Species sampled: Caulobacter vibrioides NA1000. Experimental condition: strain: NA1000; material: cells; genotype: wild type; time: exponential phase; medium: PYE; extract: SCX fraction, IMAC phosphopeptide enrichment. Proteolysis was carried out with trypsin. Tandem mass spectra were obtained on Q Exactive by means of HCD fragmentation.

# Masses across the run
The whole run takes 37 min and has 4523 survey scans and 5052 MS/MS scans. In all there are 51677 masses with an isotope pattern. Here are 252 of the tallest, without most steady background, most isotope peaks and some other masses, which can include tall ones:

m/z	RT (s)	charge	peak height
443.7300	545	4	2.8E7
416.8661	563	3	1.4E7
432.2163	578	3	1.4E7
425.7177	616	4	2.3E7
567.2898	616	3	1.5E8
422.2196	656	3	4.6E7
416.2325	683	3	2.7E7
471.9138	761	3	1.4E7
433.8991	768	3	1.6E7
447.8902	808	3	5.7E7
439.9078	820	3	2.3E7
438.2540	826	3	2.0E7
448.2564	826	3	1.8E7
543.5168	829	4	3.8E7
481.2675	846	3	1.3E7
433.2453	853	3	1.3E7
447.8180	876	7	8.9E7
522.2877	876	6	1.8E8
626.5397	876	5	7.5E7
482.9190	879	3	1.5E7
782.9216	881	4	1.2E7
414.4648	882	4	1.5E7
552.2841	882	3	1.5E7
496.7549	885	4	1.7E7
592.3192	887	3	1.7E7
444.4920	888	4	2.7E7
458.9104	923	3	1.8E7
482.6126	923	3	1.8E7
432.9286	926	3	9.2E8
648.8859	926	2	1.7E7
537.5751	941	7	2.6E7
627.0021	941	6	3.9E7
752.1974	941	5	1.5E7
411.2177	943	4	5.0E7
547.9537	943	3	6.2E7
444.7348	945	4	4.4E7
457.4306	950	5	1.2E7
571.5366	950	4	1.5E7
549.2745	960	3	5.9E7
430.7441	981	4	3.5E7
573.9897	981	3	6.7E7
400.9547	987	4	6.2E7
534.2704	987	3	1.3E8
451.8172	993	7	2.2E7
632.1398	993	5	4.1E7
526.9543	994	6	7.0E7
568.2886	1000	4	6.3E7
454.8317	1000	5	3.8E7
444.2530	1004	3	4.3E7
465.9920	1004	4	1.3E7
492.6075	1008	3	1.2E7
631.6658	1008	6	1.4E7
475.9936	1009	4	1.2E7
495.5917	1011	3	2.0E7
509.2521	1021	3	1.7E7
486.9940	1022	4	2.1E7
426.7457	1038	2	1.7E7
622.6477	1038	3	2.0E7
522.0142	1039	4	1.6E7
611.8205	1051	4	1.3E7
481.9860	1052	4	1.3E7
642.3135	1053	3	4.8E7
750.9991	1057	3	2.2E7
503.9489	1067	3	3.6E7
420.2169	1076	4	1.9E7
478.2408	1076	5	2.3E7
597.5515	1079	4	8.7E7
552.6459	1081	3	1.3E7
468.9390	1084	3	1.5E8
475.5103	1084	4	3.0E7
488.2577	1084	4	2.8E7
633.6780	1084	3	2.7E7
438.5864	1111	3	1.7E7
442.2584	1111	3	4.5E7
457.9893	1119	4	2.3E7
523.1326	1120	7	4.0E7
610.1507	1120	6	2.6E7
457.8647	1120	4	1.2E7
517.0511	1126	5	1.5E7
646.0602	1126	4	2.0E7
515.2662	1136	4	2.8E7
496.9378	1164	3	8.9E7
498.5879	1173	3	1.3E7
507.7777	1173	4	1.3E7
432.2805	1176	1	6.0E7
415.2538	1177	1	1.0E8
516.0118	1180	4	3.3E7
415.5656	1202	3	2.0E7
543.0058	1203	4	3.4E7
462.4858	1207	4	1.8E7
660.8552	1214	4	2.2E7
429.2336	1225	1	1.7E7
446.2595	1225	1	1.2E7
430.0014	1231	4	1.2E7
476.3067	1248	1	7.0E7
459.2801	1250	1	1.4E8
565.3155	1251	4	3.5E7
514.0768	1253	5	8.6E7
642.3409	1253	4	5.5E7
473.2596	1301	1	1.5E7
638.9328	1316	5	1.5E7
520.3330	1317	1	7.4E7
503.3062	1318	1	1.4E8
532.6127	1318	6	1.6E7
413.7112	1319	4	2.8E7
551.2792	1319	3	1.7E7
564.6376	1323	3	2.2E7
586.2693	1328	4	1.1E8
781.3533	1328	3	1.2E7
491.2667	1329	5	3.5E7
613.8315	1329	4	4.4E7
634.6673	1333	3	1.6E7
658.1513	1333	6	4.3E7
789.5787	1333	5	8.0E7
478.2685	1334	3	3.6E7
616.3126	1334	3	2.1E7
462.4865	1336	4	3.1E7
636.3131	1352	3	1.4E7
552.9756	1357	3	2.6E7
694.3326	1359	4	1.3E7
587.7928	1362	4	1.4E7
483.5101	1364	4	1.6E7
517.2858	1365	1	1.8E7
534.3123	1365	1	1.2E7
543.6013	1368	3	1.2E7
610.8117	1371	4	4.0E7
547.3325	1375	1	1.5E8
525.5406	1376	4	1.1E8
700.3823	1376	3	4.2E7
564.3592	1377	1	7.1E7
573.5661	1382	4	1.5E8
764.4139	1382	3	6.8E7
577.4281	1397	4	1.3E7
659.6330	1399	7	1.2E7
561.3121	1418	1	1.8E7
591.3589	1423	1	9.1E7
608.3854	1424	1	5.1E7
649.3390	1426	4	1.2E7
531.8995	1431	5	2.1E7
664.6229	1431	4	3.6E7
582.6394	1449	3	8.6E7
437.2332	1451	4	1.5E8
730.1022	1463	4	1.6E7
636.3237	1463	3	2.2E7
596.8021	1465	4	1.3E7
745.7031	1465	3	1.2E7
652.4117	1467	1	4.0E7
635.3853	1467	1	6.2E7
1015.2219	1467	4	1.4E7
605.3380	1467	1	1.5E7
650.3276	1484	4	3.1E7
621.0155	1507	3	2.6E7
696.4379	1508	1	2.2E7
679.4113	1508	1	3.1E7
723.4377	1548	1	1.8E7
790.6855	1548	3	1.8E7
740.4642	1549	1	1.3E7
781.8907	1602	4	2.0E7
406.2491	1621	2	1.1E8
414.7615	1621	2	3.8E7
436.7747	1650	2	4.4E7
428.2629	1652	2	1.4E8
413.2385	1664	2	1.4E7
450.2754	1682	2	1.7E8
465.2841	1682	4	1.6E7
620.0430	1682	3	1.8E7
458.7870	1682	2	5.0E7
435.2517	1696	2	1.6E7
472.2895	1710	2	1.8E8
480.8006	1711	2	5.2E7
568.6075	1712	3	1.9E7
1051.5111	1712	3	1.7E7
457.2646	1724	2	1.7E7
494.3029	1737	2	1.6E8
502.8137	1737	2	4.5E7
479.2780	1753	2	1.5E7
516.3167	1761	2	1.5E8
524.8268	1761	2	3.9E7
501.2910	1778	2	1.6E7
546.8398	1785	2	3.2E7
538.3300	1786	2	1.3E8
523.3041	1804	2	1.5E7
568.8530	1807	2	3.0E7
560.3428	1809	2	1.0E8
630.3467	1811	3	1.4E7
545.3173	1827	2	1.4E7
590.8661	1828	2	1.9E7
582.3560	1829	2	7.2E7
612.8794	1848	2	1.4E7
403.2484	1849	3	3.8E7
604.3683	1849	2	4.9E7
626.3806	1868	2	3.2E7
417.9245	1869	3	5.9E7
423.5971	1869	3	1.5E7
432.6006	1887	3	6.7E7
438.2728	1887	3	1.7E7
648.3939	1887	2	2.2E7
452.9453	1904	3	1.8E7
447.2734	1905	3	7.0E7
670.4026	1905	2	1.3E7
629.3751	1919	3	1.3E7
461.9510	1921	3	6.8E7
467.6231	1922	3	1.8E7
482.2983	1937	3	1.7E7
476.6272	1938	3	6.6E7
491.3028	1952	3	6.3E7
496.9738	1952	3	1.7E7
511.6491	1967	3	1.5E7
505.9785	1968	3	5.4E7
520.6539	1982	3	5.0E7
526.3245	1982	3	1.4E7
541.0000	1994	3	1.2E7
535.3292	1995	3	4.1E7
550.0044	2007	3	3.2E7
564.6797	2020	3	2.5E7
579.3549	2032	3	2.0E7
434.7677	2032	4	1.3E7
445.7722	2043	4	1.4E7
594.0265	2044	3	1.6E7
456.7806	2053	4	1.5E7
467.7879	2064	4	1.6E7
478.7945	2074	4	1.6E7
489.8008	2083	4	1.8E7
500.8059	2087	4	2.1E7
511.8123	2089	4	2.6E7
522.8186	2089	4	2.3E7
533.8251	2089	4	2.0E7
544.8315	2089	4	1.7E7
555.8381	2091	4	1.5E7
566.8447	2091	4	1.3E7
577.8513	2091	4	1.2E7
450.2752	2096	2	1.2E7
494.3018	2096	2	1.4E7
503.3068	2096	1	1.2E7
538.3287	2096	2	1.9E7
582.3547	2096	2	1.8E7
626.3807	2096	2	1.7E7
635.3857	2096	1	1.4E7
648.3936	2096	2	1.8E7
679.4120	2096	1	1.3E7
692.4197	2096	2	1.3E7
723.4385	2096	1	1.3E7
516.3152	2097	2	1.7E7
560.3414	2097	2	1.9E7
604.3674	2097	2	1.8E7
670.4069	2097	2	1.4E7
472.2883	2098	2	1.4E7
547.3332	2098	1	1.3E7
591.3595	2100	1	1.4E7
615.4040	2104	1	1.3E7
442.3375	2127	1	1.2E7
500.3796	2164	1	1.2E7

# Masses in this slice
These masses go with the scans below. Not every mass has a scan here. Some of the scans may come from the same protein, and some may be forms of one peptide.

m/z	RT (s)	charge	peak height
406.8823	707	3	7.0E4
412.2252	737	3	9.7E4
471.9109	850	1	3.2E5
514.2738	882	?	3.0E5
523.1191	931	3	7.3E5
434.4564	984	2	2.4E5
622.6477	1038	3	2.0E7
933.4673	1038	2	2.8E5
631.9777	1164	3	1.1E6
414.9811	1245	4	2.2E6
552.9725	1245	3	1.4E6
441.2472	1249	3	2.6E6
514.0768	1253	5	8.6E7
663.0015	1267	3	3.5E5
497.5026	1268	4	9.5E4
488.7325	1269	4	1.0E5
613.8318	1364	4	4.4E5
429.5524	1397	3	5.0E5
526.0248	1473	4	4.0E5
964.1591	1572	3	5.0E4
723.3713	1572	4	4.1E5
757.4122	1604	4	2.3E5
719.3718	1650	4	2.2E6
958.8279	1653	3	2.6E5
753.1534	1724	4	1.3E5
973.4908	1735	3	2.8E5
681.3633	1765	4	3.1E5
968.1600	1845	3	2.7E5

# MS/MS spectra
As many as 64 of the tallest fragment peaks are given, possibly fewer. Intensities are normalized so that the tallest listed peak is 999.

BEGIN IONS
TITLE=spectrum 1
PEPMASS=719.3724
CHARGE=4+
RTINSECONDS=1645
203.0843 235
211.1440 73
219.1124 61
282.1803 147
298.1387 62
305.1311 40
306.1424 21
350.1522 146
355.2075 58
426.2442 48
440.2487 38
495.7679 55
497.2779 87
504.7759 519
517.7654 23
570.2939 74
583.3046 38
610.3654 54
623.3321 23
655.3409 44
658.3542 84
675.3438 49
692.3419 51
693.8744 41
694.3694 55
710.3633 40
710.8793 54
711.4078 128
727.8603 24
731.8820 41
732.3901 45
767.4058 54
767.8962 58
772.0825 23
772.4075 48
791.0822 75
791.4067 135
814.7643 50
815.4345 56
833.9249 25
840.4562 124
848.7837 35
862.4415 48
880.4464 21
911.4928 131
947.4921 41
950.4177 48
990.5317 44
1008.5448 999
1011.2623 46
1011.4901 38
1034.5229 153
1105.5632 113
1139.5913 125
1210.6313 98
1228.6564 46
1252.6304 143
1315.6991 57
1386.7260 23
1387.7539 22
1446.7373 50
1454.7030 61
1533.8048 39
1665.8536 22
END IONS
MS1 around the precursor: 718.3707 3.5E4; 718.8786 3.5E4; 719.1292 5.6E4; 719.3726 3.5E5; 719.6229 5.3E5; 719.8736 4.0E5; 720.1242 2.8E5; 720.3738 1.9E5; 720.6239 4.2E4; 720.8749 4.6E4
Peak annotations: y3 (355.2075); y4 (426.2442); y5 (497.2779); y6 (610.3654); y7 (711.4078); y8 (840.4562); y9 (911.4928); y10 (1008.5448); y10++ (504.7759); y11 (1139.5913); y11++ (570.2939); y12 (1210.6313); y14++ (710.8793); b2 (203.0843); b3 (350.1522); b14++ (692.3419); b15 (1454.7030); b15++ (727.8603); y10-H2O (990.5317); y10-H2O++ (495.7679); PL internal (211.1440); FA internal (219.1124); APL internal (282.1803); PAE internal (298.1387); FAS internal (306.1424); PLTGA internal (440.2487); PAETLA internal (583.3046)
Best candidate: AMFASGVVDHPLTGAPLAMPAETLAAHAK (99%)
Source protein: Beta-glucosidase (CCNA_01019, A0A0H3C8F1)

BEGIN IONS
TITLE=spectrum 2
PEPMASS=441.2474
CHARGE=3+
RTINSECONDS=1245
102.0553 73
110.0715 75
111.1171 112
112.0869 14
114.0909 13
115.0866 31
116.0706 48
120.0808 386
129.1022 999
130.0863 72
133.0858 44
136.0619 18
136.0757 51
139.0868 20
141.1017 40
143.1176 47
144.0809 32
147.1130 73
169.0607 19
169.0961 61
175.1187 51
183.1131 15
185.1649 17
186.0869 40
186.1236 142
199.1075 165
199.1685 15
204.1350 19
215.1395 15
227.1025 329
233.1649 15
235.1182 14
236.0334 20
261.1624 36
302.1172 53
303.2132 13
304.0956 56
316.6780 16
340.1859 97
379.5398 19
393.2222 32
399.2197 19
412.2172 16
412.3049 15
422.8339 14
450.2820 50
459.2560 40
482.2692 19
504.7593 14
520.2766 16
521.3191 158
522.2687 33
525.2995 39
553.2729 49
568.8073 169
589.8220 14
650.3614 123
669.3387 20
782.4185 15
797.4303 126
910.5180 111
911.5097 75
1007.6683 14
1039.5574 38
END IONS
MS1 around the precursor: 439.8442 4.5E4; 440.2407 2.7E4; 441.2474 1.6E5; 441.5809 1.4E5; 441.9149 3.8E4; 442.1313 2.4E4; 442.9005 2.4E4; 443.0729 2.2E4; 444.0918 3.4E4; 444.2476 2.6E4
Peak annotations: y1 (147.1130); y2 (303.2132); y3 (450.2820); y4 (521.3191); y4++ (261.1624); y5 (650.3614); y6 (797.4303); y6++ (399.2197); y7 (910.5180); y8 (1039.5574); y8++ (520.2766); y9++ (568.8073); y9+++ (379.5398); b2 (186.1236); b4 (412.2172); b5 (525.2995); y1-H2O (129.1022); y1-NH3 (130.0863); y5-H2O++ (316.6780); b2-NH3 (169.0961); b3-H2O++ (133.0858); PEI internal (340.1859); immonium E (102.0553); immonium R-NH3 (112.0869); immonium F (120.0808)
Best candidate: GKPEIFEAFRK (99%)
Source protein: Multifunctional fatty acid oxidation complex subunit alpha FadJ (fadJ, A0A0H3CEI3)

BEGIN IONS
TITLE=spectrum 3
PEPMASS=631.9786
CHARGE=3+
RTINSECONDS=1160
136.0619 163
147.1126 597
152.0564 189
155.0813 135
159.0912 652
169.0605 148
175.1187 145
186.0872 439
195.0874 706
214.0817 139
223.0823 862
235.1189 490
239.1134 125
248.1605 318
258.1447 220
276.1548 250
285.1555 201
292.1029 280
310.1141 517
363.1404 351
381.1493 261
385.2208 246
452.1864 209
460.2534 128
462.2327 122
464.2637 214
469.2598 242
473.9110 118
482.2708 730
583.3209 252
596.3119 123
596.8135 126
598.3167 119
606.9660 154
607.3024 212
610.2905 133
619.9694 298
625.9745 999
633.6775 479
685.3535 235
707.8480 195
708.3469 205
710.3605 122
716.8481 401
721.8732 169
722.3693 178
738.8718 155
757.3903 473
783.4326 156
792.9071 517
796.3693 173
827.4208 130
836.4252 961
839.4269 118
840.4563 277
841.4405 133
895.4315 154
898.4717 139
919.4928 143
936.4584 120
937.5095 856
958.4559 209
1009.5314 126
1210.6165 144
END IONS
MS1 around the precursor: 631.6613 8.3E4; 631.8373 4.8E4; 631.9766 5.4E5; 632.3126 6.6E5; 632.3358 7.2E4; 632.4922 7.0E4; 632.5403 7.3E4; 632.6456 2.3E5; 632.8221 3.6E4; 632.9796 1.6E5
Peak annotations: y1 (147.1126); y2 (276.1548); y3 (462.2327); y8 (958.4559); y12++ (721.8732); y13++ (757.3903); y14++ (792.9071); y15++ (836.4252); b2 (223.0823); b3 (310.1141); b4 (381.1493); b5 (452.1864); b9 (936.4584); b12++ (610.2905); b14++ (716.8481); y2-H2O (258.1447); y10-NH3 (1210.6165); y15-H2O++ (827.4208); b3-H2O (292.1029); b4-H2O (363.1404); b14-H2O++ (707.8480); a2 (195.0874); prec-H2O+++ (625.9745); PG internal (155.0813); immonium W (159.0912); b14-H2O++ M+1 (708.3469); y12++ M+1 (722.3693)
Best candidate: (fo)-GHSAASQIRPGEVNWEK (90%)
Source protein: 2-dehydro-3-deoxygluconokinase (CCNA_01563, A0A0H3C7R2)

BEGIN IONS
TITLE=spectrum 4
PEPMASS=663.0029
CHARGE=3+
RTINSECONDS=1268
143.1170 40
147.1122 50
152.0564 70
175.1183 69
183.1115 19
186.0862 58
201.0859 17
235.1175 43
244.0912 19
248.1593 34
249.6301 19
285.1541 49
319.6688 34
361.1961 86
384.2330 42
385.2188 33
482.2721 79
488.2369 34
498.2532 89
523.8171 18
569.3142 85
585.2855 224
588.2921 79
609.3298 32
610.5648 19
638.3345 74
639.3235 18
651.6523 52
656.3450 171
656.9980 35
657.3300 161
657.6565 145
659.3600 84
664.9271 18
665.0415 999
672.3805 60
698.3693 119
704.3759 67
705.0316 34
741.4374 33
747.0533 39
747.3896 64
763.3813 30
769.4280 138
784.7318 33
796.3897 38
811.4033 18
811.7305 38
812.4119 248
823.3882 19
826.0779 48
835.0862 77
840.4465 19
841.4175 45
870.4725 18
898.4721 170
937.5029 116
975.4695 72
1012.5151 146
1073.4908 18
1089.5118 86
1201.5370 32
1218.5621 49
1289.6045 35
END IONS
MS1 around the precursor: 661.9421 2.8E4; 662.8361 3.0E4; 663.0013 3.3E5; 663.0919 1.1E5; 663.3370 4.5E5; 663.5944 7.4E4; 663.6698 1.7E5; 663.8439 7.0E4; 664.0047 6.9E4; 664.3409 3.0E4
Peak annotations: y1 (175.1183); y2 (361.1961); y3 (498.2532); y3++ (249.6301); y4 (585.2855); y5 (698.3693); y6 (812.4119); y7 (975.4695); y7++ (488.2369); y8 (1089.5118); y9 (1218.5621); b3 (384.2330); b5 (569.3142); b6 (656.3450); b7 (769.4280); b7++ (385.2188); b8 (898.4721); b9 (1012.5151); b10++ (588.2921); b11 (1289.6045); y9-NH3 (1201.5370); b6-H2O (638.3345); b6-NH3 (639.3235); b6-H2O++ (319.6688); a7 (741.4374); a8 (870.4725); prec-H2O+++ (656.9980); prec-NH3+++ (657.3300); QG internal (186.0862); EN internal (244.0912); VQG internal (285.1541)
Best candidate: RVQGQSLENYNLSHWR (99%)
Source protein: Putative acyl-CoA synthetase CCNA_01223 (CCNA_01223, A0A0H3C605)

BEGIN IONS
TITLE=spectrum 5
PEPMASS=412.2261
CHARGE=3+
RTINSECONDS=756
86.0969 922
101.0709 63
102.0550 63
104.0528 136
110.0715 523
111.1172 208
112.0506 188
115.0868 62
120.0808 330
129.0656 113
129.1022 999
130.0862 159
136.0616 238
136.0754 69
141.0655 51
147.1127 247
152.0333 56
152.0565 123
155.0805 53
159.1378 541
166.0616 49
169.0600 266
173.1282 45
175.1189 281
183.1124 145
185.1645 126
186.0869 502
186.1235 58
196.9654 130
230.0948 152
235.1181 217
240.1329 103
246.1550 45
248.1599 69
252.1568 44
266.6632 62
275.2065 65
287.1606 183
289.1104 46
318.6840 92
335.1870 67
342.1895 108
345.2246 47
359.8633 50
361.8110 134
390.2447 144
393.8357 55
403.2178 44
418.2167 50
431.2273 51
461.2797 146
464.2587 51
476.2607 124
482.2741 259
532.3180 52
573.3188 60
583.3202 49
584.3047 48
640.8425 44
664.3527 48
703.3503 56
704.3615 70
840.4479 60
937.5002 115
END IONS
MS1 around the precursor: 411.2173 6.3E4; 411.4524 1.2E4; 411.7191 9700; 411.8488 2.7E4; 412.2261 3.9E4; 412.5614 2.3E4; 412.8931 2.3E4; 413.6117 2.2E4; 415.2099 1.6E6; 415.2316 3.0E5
Peak annotations: y1 (175.1189); y3 (390.2447); y4 (461.2797); y5 (532.3180); y5++ (266.6632); y7 (704.3615); b3 (418.2167); b6 (703.3503); immonium L/I (86.0969); immonium F (120.0808)
Best candidate: FRNLGDAASKR (99%)
Source protein: BetA-family choline dehydrogenase (CCNA_01706, A0A0H3C822)

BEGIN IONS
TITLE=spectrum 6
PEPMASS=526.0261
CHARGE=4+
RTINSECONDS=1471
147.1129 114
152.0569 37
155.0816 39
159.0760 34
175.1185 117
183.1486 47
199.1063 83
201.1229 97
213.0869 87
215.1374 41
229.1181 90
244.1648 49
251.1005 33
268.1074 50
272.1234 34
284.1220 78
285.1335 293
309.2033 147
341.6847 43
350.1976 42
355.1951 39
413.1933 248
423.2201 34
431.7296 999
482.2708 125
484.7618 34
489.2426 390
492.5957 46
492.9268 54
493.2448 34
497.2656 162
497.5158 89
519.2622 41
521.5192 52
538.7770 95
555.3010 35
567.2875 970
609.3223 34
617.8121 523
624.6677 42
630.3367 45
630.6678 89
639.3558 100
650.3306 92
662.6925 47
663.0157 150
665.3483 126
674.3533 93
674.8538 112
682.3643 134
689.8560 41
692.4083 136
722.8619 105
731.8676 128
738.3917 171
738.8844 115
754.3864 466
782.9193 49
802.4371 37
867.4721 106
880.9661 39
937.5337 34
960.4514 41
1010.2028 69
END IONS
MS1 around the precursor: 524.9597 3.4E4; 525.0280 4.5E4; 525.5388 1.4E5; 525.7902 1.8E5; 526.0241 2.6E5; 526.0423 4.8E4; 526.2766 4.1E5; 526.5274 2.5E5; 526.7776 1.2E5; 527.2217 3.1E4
Peak annotations: y1 (175.1185); y6++ (350.1976); y7++ (431.7296); y8++ (489.2426); y9++ (538.7770); y10++ (567.2875); y11++ (617.8121); y12++ (674.3533); y13++ (731.8676); b2 (285.1335); b3 (413.1933); b5 (639.3558); b6 (754.3864); b7 (867.4721); b8++ (484.7618); y6-NH3 (682.3643); y6-NH3++ (341.6847); y7-NH3++ (423.2201); y8-NH3 (960.4514); y12-H2O++ (665.3483); y13-H2O++ (722.8619); prec-H2O++++ (521.5192); TG internal (159.0760); ID-CO internal (201.1229); LT internal (215.1374); ID internal (229.1181); GVD internal (272.1234); y12++ M+1 (674.8538)
Best candidate: FHQLIDLTGVDYPERAAR (99%)
Source protein: NADH-quinone oxidoreductase subunit C (nuoC, Q9A6X2)

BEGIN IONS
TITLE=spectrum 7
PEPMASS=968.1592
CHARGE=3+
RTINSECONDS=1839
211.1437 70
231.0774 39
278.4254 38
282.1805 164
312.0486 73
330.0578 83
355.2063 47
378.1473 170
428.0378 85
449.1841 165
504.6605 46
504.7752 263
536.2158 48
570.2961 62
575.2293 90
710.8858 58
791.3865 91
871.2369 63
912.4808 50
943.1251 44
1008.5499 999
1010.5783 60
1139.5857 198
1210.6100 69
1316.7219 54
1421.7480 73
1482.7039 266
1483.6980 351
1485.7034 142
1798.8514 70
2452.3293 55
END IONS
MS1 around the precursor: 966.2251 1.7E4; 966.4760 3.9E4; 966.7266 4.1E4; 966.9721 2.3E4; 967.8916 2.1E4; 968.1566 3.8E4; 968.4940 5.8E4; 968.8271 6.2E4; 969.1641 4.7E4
Peak annotations: y3 (355.2063); y10 (1008.5499); y10++ (504.7752); y11 (1139.5857); y11++ (570.2961); y12 (1210.6100); y14++ (710.8858); b2 (231.0774); b3 (378.1473); b4 (449.1841); b5 (536.2158); b15 (1482.7039); b6-H2O (575.2293); PL internal (211.1437); APL internal (282.1805); b15 M+1 (1483.6980)
Best candidate: (fo)-AMFASGVVDHPLTGAPLAMPAETLAAHAK (40%)
Source protein: Beta-glucosidase (CCNA_01019, A0A0H3C8F1), if the peptide is right

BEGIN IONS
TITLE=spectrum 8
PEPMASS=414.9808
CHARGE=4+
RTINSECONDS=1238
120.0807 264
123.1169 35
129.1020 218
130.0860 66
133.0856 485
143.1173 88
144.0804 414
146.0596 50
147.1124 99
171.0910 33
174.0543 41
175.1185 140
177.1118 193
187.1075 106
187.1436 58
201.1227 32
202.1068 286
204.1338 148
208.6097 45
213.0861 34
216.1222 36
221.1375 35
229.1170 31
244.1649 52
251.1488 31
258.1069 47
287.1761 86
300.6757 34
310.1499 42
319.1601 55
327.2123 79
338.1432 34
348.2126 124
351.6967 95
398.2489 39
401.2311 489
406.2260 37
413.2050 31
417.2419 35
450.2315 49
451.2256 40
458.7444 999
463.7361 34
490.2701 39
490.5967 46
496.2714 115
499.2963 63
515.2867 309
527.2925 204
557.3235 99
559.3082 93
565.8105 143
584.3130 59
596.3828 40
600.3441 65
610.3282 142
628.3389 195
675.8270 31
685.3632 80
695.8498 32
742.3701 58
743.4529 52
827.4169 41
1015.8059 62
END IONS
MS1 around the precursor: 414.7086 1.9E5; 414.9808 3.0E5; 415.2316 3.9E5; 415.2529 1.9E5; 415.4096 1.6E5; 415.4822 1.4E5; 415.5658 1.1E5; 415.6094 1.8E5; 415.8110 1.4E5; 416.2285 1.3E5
Peak annotations: y1 (175.1185); y3 (417.2419); y4++ (287.1761); y5++ (351.6967); y6++ (401.2311); y7++ (458.7444); y8++ (515.2867); y9++ (565.8105); y12+++ (496.2714); b3 (327.2123); b4 (398.2489); b5 (527.2925); b6 (628.3389); y5-NH3 (685.3632); y7-NH3++ (450.2315); b6-H2O (610.3282); a2 (143.1173); a5 (499.2963); a6 (600.3441); LD-CO internal (201.1227); LD internal (229.1170)
Best candidate: GLRAETLDVERLER (99%)
Source protein: Putative acyl-CoA synthetase CCNA_01223 (CCNA_01223, A0A0H3C605)

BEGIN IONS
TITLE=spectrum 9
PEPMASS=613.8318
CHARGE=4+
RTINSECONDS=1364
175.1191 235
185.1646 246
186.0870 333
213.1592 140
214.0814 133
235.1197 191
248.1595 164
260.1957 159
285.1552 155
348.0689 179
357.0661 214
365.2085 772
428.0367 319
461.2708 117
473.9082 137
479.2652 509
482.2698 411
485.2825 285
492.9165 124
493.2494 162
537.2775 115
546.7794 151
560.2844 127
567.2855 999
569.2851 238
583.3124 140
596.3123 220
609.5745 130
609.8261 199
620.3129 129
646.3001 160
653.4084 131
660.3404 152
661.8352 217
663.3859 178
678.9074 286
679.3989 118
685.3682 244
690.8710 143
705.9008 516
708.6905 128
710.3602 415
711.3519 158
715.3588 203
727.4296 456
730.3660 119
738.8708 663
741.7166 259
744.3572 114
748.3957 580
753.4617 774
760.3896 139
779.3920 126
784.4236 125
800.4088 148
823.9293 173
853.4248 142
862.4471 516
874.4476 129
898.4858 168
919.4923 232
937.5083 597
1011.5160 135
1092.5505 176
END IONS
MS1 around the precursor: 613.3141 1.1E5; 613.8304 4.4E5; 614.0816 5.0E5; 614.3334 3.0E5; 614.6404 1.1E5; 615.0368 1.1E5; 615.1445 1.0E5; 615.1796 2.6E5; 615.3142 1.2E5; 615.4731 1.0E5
Peak annotations: none made
Best candidate: unknown

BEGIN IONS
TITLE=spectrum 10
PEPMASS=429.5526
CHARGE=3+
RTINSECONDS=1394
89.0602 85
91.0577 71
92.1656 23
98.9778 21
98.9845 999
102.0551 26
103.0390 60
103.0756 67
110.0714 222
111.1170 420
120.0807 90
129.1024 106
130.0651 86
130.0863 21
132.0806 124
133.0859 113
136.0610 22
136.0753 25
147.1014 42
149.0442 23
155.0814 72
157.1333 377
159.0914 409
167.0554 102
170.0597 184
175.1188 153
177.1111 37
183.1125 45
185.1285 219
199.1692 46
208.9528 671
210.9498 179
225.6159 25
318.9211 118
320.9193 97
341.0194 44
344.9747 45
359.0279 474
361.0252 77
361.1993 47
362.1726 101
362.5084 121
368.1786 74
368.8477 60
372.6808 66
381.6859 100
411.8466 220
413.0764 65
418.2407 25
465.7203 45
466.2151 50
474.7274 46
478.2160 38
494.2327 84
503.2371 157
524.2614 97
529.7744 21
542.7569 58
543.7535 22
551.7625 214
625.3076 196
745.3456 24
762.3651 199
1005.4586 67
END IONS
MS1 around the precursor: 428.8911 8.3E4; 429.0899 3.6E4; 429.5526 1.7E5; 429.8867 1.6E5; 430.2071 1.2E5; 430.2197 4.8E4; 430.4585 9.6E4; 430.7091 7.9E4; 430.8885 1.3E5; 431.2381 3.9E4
Peak annotations: y1 (175.1188); y2 (361.1993); y3 (524.2614); y4 (625.3076); y5 (762.3651); y5++ (381.6859); y6++ (474.7274); y7 (1005.4586); y7++ (503.2371); y8++ (551.7625); y8+++ (368.1786); b2 (185.1285); y5-NH3 (745.3456); y5-H2O++ (372.6808); y6-H2O++ (465.7203); y6-NH3++ (466.2151); y7-H2O++ (494.2327); y8-H2O++ (542.7569); a2 (157.1333); PGWH internal (478.2160); immonium H (110.0714); immonium Y (136.0753); immonium W (159.0914)
Best candidate: IAPGWHTYWR (99%)
Source protein: Thiol:disulfide interchange protein DsbD (CCNA_00217, A0A0H3C693)

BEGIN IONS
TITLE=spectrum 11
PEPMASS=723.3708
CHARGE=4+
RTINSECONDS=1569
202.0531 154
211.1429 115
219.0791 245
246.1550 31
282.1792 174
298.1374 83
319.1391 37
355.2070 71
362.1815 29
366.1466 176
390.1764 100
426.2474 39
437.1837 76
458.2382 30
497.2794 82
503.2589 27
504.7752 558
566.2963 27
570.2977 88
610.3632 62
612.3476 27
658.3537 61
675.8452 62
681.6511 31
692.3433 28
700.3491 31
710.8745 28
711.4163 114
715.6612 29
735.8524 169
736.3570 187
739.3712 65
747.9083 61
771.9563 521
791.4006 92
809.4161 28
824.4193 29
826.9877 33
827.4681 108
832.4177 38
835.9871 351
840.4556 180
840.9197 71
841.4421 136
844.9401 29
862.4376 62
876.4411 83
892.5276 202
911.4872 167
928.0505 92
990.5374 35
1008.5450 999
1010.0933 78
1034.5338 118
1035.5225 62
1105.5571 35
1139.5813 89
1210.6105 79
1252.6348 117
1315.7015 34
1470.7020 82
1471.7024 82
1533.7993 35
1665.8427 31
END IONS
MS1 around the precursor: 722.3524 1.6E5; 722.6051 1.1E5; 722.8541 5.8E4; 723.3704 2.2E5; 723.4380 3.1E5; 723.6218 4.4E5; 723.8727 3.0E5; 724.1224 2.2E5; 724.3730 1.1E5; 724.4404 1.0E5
Against scan 1, the neutral mass is about 15.99 Da heavier. The peaks in common include that scan's y8, y9, y10, y10++, y11, y11++, y12 and y14++. Moved by the same mass, divided by the ion's charge: that scan's b2 to 219.0791, b3 to 366.1466, b15 to 1470.7020, b15++ to 735.8524.
Peak annotations: y3 (355.2070); y4 (426.2474); y5 (497.2794); y6 (610.3632); y7 (711.4163); y8 (840.4556); y9 (911.4872); y10 (1008.5450); y10++ (504.7752); y11 (1139.5813); y11++ (570.2977); y12 (1210.6105); y14++ (710.8745); b2 (219.0791); b3 (366.1466); b4 (437.1837); b15 (1470.7020); b15++ (735.8524); b17++ (840.9197); b18++ (876.4411); y10-H2O (990.5374); PL internal (211.1429); APL internal (282.1792); PAE internal (298.1374); b15++ M+1 (736.3570); b15 M+1 (1471.7024)
Best candidate: AM(ox)FASGVVDHPLTGAPLAMPAETLAAHAK (99%)
Source protein: Beta-glucosidase (CCNA_01019, A0A0H3C8F1)

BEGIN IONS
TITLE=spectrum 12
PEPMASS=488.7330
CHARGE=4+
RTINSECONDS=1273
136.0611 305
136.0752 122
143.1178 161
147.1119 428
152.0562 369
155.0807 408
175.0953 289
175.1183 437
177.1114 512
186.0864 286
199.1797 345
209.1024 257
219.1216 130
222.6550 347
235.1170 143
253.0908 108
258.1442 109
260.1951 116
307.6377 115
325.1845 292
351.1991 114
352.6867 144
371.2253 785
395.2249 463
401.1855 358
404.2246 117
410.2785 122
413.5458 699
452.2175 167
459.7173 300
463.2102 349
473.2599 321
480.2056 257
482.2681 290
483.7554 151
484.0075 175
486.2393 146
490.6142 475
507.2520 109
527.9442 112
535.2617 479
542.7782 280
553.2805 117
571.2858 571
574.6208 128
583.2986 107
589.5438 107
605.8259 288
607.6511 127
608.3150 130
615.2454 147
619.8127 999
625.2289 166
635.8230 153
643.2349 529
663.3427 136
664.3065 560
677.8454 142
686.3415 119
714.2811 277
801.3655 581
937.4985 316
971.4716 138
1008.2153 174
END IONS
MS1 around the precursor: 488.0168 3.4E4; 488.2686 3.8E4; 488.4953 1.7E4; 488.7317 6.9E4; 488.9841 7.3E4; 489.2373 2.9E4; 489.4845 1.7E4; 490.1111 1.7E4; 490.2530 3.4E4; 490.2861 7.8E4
Peak annotations: y1 (175.1183); y4 (404.2246); y5 (535.2617); y6 (664.3065); y7 (801.3655); y7++ (401.1855); y9 (971.4716); y9++ (486.2393); y10++ (542.7782); y11++ (571.2858); y12++ (619.8127); y12+++ (413.5458); b2 (209.1024); b6 (643.2349); b7 (714.2811); b6-H2O (625.2289); a6 (615.2454); PGLG internal (325.1845)
Best candidate: AHDN(deam)GFAPGLGIHEMGTAR (90%)
Source protein: BetA-family choline dehydrogenase (CCNA_01706, A0A0H3C822)

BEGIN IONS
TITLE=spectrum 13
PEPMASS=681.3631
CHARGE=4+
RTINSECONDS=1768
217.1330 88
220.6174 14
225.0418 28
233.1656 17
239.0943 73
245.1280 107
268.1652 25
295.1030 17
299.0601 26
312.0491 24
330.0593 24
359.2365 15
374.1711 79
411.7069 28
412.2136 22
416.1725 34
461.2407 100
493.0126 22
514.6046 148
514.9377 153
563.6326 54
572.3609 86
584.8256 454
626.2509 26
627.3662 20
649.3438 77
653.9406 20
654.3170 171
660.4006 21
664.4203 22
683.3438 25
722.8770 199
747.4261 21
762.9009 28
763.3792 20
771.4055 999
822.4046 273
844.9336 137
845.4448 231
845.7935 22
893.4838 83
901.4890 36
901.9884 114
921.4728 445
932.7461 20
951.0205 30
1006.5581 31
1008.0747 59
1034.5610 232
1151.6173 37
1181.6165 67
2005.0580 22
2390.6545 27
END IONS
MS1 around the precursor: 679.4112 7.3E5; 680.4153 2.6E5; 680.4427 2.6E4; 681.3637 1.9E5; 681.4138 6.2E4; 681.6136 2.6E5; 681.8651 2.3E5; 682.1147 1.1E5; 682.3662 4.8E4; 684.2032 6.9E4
Peak annotations: y3 (359.2365); y5 (572.3609); y11++ (584.8256); y12++ (649.3438); y13++ (722.8770); y14++ (771.4055); y14+++ (514.6046); y15++ (844.9336); y15+++ (563.6326); y16++ (901.4890); y17++ (951.0205); b6 (654.3170); b8 (822.4046); b8++ (411.7069); b9 (921.4728); b9++ (461.2407); b10 (1034.5610); b11 (1181.6165); y11-NH3 (1151.6173); y14-NH3++ (762.9009); a9 (893.4838); a10 (1006.5581); FP-CO internal (217.1330); FP internal (245.1280); PAV internal (268.1652); PFE internal (374.1711); y14+++ M+1 (514.9377)
Best candidate: GVERPDPAVIFPFEPAALEDGRLAR (90%)
Source protein: ADP/GDP-polyphosphate phosphotransferase (ppk2, A0A0H3CBT8)

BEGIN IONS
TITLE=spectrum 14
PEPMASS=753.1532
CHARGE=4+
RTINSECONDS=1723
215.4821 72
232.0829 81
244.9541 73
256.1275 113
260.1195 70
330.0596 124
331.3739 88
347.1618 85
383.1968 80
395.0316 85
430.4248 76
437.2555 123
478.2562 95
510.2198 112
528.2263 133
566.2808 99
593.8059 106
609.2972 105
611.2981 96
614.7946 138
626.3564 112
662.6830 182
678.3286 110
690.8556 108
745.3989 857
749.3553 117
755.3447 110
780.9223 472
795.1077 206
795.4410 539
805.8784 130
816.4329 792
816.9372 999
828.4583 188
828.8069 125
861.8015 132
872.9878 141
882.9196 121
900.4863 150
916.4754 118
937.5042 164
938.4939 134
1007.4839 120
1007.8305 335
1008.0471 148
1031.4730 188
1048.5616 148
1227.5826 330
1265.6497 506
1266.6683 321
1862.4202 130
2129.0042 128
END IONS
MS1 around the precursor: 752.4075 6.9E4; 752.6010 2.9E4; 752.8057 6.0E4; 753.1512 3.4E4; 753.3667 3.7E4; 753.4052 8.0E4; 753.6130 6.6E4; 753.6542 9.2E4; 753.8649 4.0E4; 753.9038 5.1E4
Peak annotations: y3 (437.2555); y13++ (745.3989); y14++ (780.9223); y15++ (816.4329); y16++ (872.9878); y23+++ (795.1077); y25+++ (861.8015); b5 (528.2263); b13 (1265.6497); b5-H2O (510.2198); b6-H2O (609.2972); y23+++ M+1 (795.4410); y15++ M+1 (816.9372)
Best candidate: (pyro)-QTVDTVARPVSGAIAAPGRWTGLGLDYVR (90%)
Source protein: Cell shape-determining protein MreC (mreC, B8H610)

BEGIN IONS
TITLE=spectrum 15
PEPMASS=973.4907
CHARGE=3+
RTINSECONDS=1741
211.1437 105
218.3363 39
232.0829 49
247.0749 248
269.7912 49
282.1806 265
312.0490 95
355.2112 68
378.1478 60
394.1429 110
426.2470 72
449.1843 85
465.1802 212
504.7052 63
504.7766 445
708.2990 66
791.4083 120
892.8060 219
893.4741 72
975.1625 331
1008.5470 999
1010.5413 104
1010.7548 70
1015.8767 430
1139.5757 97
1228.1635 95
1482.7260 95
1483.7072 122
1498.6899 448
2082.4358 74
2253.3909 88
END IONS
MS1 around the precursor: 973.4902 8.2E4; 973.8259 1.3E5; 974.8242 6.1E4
Peak annotations: y3 (355.2112); y4 (426.2470); y10 (1008.5470); y10++ (504.7766); y11 (1139.5757); b2 (247.0749); b3 (394.1429); b4 (465.1802); b7 (708.2990); b15 (1498.6899); y9-H2O (893.4741); PL internal (211.1437); APL internal (282.1806)
Best candidate: (fo)-AM(ox)FASGVVDHPLTGAPLAMPAETLAAHAK (40%)
Source protein: Beta-glucosidase (CCNA_01019, A0A0H3C8F1), if the peptide is right

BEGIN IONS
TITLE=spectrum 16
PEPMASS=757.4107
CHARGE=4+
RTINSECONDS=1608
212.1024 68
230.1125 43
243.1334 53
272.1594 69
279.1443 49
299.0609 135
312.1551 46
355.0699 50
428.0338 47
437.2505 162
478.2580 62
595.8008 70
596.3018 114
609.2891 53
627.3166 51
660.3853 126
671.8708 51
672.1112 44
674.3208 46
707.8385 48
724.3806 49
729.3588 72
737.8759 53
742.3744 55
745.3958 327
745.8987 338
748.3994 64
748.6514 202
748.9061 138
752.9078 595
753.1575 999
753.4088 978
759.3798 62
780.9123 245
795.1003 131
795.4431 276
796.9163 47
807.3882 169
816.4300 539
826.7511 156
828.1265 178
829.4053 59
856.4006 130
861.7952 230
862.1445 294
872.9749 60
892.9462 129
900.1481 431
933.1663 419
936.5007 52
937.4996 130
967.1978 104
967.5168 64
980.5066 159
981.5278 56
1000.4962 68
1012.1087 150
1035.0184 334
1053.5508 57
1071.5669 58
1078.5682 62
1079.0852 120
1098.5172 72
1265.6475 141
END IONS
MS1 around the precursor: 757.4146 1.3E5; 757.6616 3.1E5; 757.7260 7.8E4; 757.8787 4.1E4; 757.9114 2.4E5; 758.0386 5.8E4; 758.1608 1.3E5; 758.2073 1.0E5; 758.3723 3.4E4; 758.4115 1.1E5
Compared with scan 14, this peptide measures about 17.03 Da heavier. The peaks in common include scan 14's y3, y13++, y14++, y15++, y16++, y23+++ and y25+++.
Peak annotations: y3 (437.2505); y13++ (745.3958); y14++ (780.9123); y15++ (816.4300); y16++ (872.9749); y19++ (980.5066); y21++ (1078.5682); y23+++ (795.1003); y24+++ (828.1265); y25+++ (861.7952); y26+++ (900.1481); y27+++ (933.1663); b2 (230.1125); b2-H2O (212.1024); b3-NH3 (312.1551); b13-NH3 (1265.6475); prec-H2O++++ (752.9078); prec-NH3++++ (753.1575); TVA internal (272.1594); y13++ M+1 (745.8987); prec-NH3++++ M+1 (753.4088)
Best candidate: QTVDTVARPVSGAIAAPGRWTGLGLDYVR (90%)
Source protein: Cell shape-determining protein MreC (mreC, B8H610)

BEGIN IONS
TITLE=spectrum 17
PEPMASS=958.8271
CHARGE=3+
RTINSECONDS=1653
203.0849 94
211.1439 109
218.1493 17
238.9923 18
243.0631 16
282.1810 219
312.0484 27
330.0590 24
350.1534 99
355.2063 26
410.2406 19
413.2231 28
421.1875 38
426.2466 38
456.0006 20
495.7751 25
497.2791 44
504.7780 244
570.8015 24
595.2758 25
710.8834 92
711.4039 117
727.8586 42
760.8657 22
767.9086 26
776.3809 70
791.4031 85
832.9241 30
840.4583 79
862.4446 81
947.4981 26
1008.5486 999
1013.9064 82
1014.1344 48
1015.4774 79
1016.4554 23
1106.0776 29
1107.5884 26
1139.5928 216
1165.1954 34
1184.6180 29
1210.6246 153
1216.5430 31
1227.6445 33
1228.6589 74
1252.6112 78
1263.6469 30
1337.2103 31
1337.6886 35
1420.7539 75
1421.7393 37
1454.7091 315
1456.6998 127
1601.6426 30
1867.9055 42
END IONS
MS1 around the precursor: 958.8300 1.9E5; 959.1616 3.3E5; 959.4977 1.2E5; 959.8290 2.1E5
The same neutral mass as scan 1, at another charge and at about the same time. The peaks in common include that scan's y5, y7, y8, y10, y10++, y11, y12 and y14++.
Peak annotations: y2 (218.1493); y3 (355.2063); y4 (426.2466); y5 (497.2791); y7 (711.4039); y8 (840.4583); y10 (1008.5486); y10++ (504.7780); y11 (1139.5928); y12 (1210.6246); y14 (1420.7539); y14++ (710.8834); y22++ (1106.0776); y25++ (1227.6445); b2 (203.0849); b3 (350.1534); b4 (421.1875); b10 (1015.4774); b15 (1454.7091); b15++ (727.8586); b16++ (776.3809); b17++ (832.9241); y10-H2O++ (495.7751); PL internal (211.1439); APL internal (282.1810); PLAM internal (413.2231)
Best candidate: AMFASGVVDHPLTGAPLAMPAETLAAHAK (99%)
Source protein: Beta-glucosidase (CCNA_01019, A0A0H3C8F1)

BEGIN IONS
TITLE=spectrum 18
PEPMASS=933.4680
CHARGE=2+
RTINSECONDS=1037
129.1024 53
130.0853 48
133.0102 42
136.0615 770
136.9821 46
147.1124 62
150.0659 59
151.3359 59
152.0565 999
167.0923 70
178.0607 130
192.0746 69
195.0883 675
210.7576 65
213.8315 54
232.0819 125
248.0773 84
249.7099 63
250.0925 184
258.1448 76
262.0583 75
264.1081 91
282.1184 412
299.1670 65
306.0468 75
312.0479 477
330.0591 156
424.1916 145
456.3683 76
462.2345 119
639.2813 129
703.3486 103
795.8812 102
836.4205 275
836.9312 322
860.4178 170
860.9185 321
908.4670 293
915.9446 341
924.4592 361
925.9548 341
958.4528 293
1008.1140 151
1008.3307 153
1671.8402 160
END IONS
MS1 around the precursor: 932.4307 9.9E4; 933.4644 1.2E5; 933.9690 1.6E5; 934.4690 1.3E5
Against scan 3, this peptide measures about 27.99 Da lighter. The peaks in common include that scan's y1, y3, y8 and y15++. Shifted by that mass: scan 3's b2 to 195.0883, b3 to 282.1184, b5 to 424.1916, b9 to 908.4670.
Peak annotations: y1 (147.1124); y3 (462.2345); y8 (958.4528); y15 (1671.8402); y15++ (836.4205); b2 (195.0883); b3 (282.1184); b5 (424.1916); b7 (639.2813); b9 (908.4670); b15++ (795.8812); b16++ (860.4178); y1-H2O (129.1024); y1-NH3 (130.0853); y2-H2O (258.1448); b3-H2O (264.1081); a2 (167.0923); prec-H2O++ (924.4592); b16++ M+1 (860.9185)
Best candidate: GHSAASQIRPGEVNWEK (99%)
Source protein: 2-dehydro-3-deoxygluconokinase (CCNA_01563, A0A0H3C7R2)

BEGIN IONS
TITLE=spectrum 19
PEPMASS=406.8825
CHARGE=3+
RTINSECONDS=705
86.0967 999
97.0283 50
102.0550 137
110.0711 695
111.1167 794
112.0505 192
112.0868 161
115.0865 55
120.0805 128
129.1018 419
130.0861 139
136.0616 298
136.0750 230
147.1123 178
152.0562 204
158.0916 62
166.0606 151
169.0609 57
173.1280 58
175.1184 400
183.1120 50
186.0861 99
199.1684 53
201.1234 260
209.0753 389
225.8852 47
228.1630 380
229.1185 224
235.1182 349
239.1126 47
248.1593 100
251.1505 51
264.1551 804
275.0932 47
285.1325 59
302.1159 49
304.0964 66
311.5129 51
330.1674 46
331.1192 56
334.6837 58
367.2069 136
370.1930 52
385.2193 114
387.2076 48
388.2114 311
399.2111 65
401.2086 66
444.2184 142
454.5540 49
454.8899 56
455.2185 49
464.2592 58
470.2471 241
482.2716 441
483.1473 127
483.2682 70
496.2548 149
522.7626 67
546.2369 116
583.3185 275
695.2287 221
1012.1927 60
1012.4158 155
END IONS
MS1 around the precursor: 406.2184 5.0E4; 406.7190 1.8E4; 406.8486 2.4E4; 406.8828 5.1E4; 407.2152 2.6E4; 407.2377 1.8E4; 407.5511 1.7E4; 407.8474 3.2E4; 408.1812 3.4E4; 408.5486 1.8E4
Peak annotations: y1 (175.1184); y3 (401.2086); y6++ (388.2114); y8++ (496.2548); b3++ (158.0916); b4 (444.2184); b9++ (522.7626); immonium E (102.0550); immonium R-NH3 (112.0868); immonium F (120.0805)
Best candidate: ARSEARFPER (90%)
Source protein: BetA-family choline dehydrogenase (CCNA_01706, A0A0H3C822)

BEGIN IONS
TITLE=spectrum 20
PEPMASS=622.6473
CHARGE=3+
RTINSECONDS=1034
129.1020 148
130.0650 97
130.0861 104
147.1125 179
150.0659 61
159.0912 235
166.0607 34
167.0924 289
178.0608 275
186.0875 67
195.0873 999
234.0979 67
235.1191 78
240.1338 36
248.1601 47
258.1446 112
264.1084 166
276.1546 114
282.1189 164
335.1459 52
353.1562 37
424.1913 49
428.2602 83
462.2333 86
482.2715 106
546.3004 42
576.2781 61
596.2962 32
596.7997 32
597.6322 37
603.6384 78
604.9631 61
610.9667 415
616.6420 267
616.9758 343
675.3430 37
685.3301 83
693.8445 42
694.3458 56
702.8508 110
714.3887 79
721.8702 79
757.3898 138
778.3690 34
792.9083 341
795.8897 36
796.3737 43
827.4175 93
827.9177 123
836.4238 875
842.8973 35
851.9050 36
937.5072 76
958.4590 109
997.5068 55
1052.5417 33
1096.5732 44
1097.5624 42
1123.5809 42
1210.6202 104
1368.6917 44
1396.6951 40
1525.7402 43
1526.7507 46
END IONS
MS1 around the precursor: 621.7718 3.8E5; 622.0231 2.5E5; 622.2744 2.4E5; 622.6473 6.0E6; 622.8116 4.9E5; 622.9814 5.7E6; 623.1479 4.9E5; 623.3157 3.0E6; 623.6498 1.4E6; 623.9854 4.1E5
The same neutral mass as scan 18, at another charge and at about the same time. The peaks in common include scan 18's b2, b3, b5, b15++, y1, y3, y8 and y15++.
Peak annotations: y1 (147.1125); y2 (276.1546); y3 (462.2333); y4 (576.2781); y5 (675.3430); y8 (958.4590); y12++ (721.8702); y13++ (757.3898); y14++ (792.9083); y15++ (836.4238); y16+++ (603.6384); b2 (195.0873); b3 (282.1189); b4 (353.1562); b5 (424.1913); b12++ (596.2962); b14++ (702.8508); b15++ (795.8897); y1-H2O (129.1020); y1-NH3 (130.0861); y2-H2O (258.1446); y10-NH3 (1210.6202); y15-H2O++ (827.4175); y15-NH3++ (827.9177); b3-H2O (264.1084); b4-H2O (335.1459); b14-H2O++ (693.8445); b16-NH3++ (851.9050); a2 (167.0924); prec-H2O+++ (616.6420); prec-NH3+++ (616.9758); immonium W (159.0912); b12++ M+1 (596.7997); b14-H2O++ M+1 (694.3458)
Best candidate: GHSAASQIRPGEVNWEK (99%)
Source protein: 2-dehydro-3-deoxygluconokinase (CCNA_01563, A0A0H3C7R2)

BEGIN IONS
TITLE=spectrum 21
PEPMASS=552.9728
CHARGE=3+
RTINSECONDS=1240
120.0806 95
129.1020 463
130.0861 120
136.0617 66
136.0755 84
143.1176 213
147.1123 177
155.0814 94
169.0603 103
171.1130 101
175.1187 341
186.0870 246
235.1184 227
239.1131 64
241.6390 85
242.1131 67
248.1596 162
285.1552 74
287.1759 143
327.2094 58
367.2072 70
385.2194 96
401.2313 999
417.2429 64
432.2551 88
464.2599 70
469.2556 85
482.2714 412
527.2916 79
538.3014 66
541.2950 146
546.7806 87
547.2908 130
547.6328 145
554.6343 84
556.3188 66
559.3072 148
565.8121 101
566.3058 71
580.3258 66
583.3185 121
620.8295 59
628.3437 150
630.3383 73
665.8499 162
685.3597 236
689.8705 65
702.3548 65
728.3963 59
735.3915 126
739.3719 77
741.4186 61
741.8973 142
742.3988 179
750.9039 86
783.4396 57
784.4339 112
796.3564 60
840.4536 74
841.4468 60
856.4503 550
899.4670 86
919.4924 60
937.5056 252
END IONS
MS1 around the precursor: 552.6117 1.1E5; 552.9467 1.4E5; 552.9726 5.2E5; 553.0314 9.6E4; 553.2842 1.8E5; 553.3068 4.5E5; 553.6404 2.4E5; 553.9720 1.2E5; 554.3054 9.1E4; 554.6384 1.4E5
The same neutral mass as scan 8, in a different charge state and at about the same time. The peaks in common include scan 8's b3, b5, b6, y1, y3, y4++, y6++ and y9++.
Peak annotations: y1 (175.1187); y3 (417.2429); y4++ (287.1759); y6++ (401.2313); y9++ (565.8121); y10++ (630.3383); y11++ (665.8499); b2 (171.1130); b3 (327.2094); b5 (527.2916); b6 (628.3437); b7 (741.4186); b8 (856.4503); b11++ (620.8295); b13++ (741.8973); y4-NH3 (556.3188); y5-NH3 (685.3597); y6-H2O (783.4396); y6-NH3 (784.4339); y7-NH3 (899.4670); y12-NH3++ (735.3915); b9-H2O (937.5056); b9-H2O++ (469.2556); a2 (143.1176); prec-NH3+++ (547.2908); VER-H2O internal (367.2072); VER internal (385.2194); b13++ M+1 (742.3988)
Best candidate: GLRAETLDVERLER (99%)
Source protein: Putative acyl-CoA synthetase CCNA_01223 (CCNA_01223, A0A0H3C605)

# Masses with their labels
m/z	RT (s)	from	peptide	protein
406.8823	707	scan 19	ARSEARFPER	BetA-family choline dehydrogenase (A0A0H3C822)
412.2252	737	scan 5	FRNLGDAASKR	BetA-family choline dehydrogenase (A0A0H3C822)
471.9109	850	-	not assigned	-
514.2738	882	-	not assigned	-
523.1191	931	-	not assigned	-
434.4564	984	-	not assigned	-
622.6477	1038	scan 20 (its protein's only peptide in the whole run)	GHSAASQIRPGEVNWEK	2-dehydro-3-deoxygluconokinase (A0A0H3C7R2) (rests on one peptide)
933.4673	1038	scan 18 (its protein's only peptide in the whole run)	GHSAASQIRPGEVNWEK	2-dehydro-3-deoxygluconokinase (A0A0H3C7R2) (rests on one peptide)
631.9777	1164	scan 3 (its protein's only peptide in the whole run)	(fo)-GHSAASQIRPGEVNWEK	2-dehydro-3-deoxygluconokinase (A0A0H3C7R2) (rests on one peptide)
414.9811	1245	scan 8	GLRAETLDVERLER	CCNA_01223
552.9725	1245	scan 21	GLRAETLDVERLER	CCNA_01223
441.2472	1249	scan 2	GKPEIFEAFRK	fadJ
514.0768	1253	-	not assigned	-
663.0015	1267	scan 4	RVQGQSLENYNLSHWR	CCNA_01223
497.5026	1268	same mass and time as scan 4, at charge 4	RVQGQSLENYNLSHWR	CCNA_01223
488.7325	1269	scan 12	AHDN(deam)GFAPGLGIHEMGTAR	BetA-family choline dehydrogenase (A0A0H3C822)
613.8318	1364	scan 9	not assigned	-
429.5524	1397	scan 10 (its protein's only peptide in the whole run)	IAPGWHTYWR	Thiol:disulfide interchange protein DsbD (A0A0H3C693) (rests on one peptide)
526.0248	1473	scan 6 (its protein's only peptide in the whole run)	FHQLIDLTGVDYPERAAR	nuoC (rests on one peptide)
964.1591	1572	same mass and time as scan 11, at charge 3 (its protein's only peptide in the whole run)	AM(ox)FASGVVDHPLTGAPLAMPAETLAAHAK	Beta-glucosidase (A0A0H3C8F1) (rests on one peptide)
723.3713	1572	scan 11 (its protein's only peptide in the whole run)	AM(ox)FASGVVDHPLTGAPLAMPAETLAAHAK	Beta-glucosidase (A0A0H3C8F1) (rests on one peptide)
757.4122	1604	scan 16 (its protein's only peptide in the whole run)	QTVDTVARPVSGAIAAPGRWTGLGLDYVR	mreC (rests on one peptide)
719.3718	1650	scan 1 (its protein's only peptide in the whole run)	AMFASGVVDHPLTGAPLAMPAETLAAHAK	Beta-glucosidase (A0A0H3C8F1) (rests on one peptide)
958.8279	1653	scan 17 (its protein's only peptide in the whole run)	AMFASGVVDHPLTGAPLAMPAETLAAHAK	Beta-glucosidase (A0A0H3C8F1) (rests on one peptide)
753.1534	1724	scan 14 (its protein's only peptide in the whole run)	(pyro)-QTVDTVARPVSGAIAAPGRWTGLGLDYVR	mreC (rests on one peptide)
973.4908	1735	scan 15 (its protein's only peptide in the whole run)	(fo)-AM(ox)FASGVVDHPLTGAPLAMPAETLAAHAK (only a guess)	Beta-glucosidase (A0A0H3C8F1), if the peptide is right (rests on one peptide)
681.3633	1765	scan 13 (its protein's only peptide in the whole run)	GVERPDPAVIFPFEPAALEDGRLAR	ppk2 (rests on one peptide)
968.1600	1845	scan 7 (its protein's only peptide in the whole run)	(fo)-AMFASGVVDHPLTGAPLAMPAETLAAHAK (only a guess)	Beta-glucosidase (A0A0H3C8F1), if the peptide is right (rests on one peptide)

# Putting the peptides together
- Scans 4, 8 and 21: 2 peptides of Putative acyl-CoA synthetase CCNA_01223 (CCNA_01223, A0A0H3C605). These scans cover residues 286-301 and 353-366 of its 572 residues.
- Scans 5, 12 and 19: 3 peptides of BetA-family choline dehydrogenase (CCNA_01706, A0A0H3C822). These scans cover residues 201-210, 378-388 and 499-517 of its 579 residues.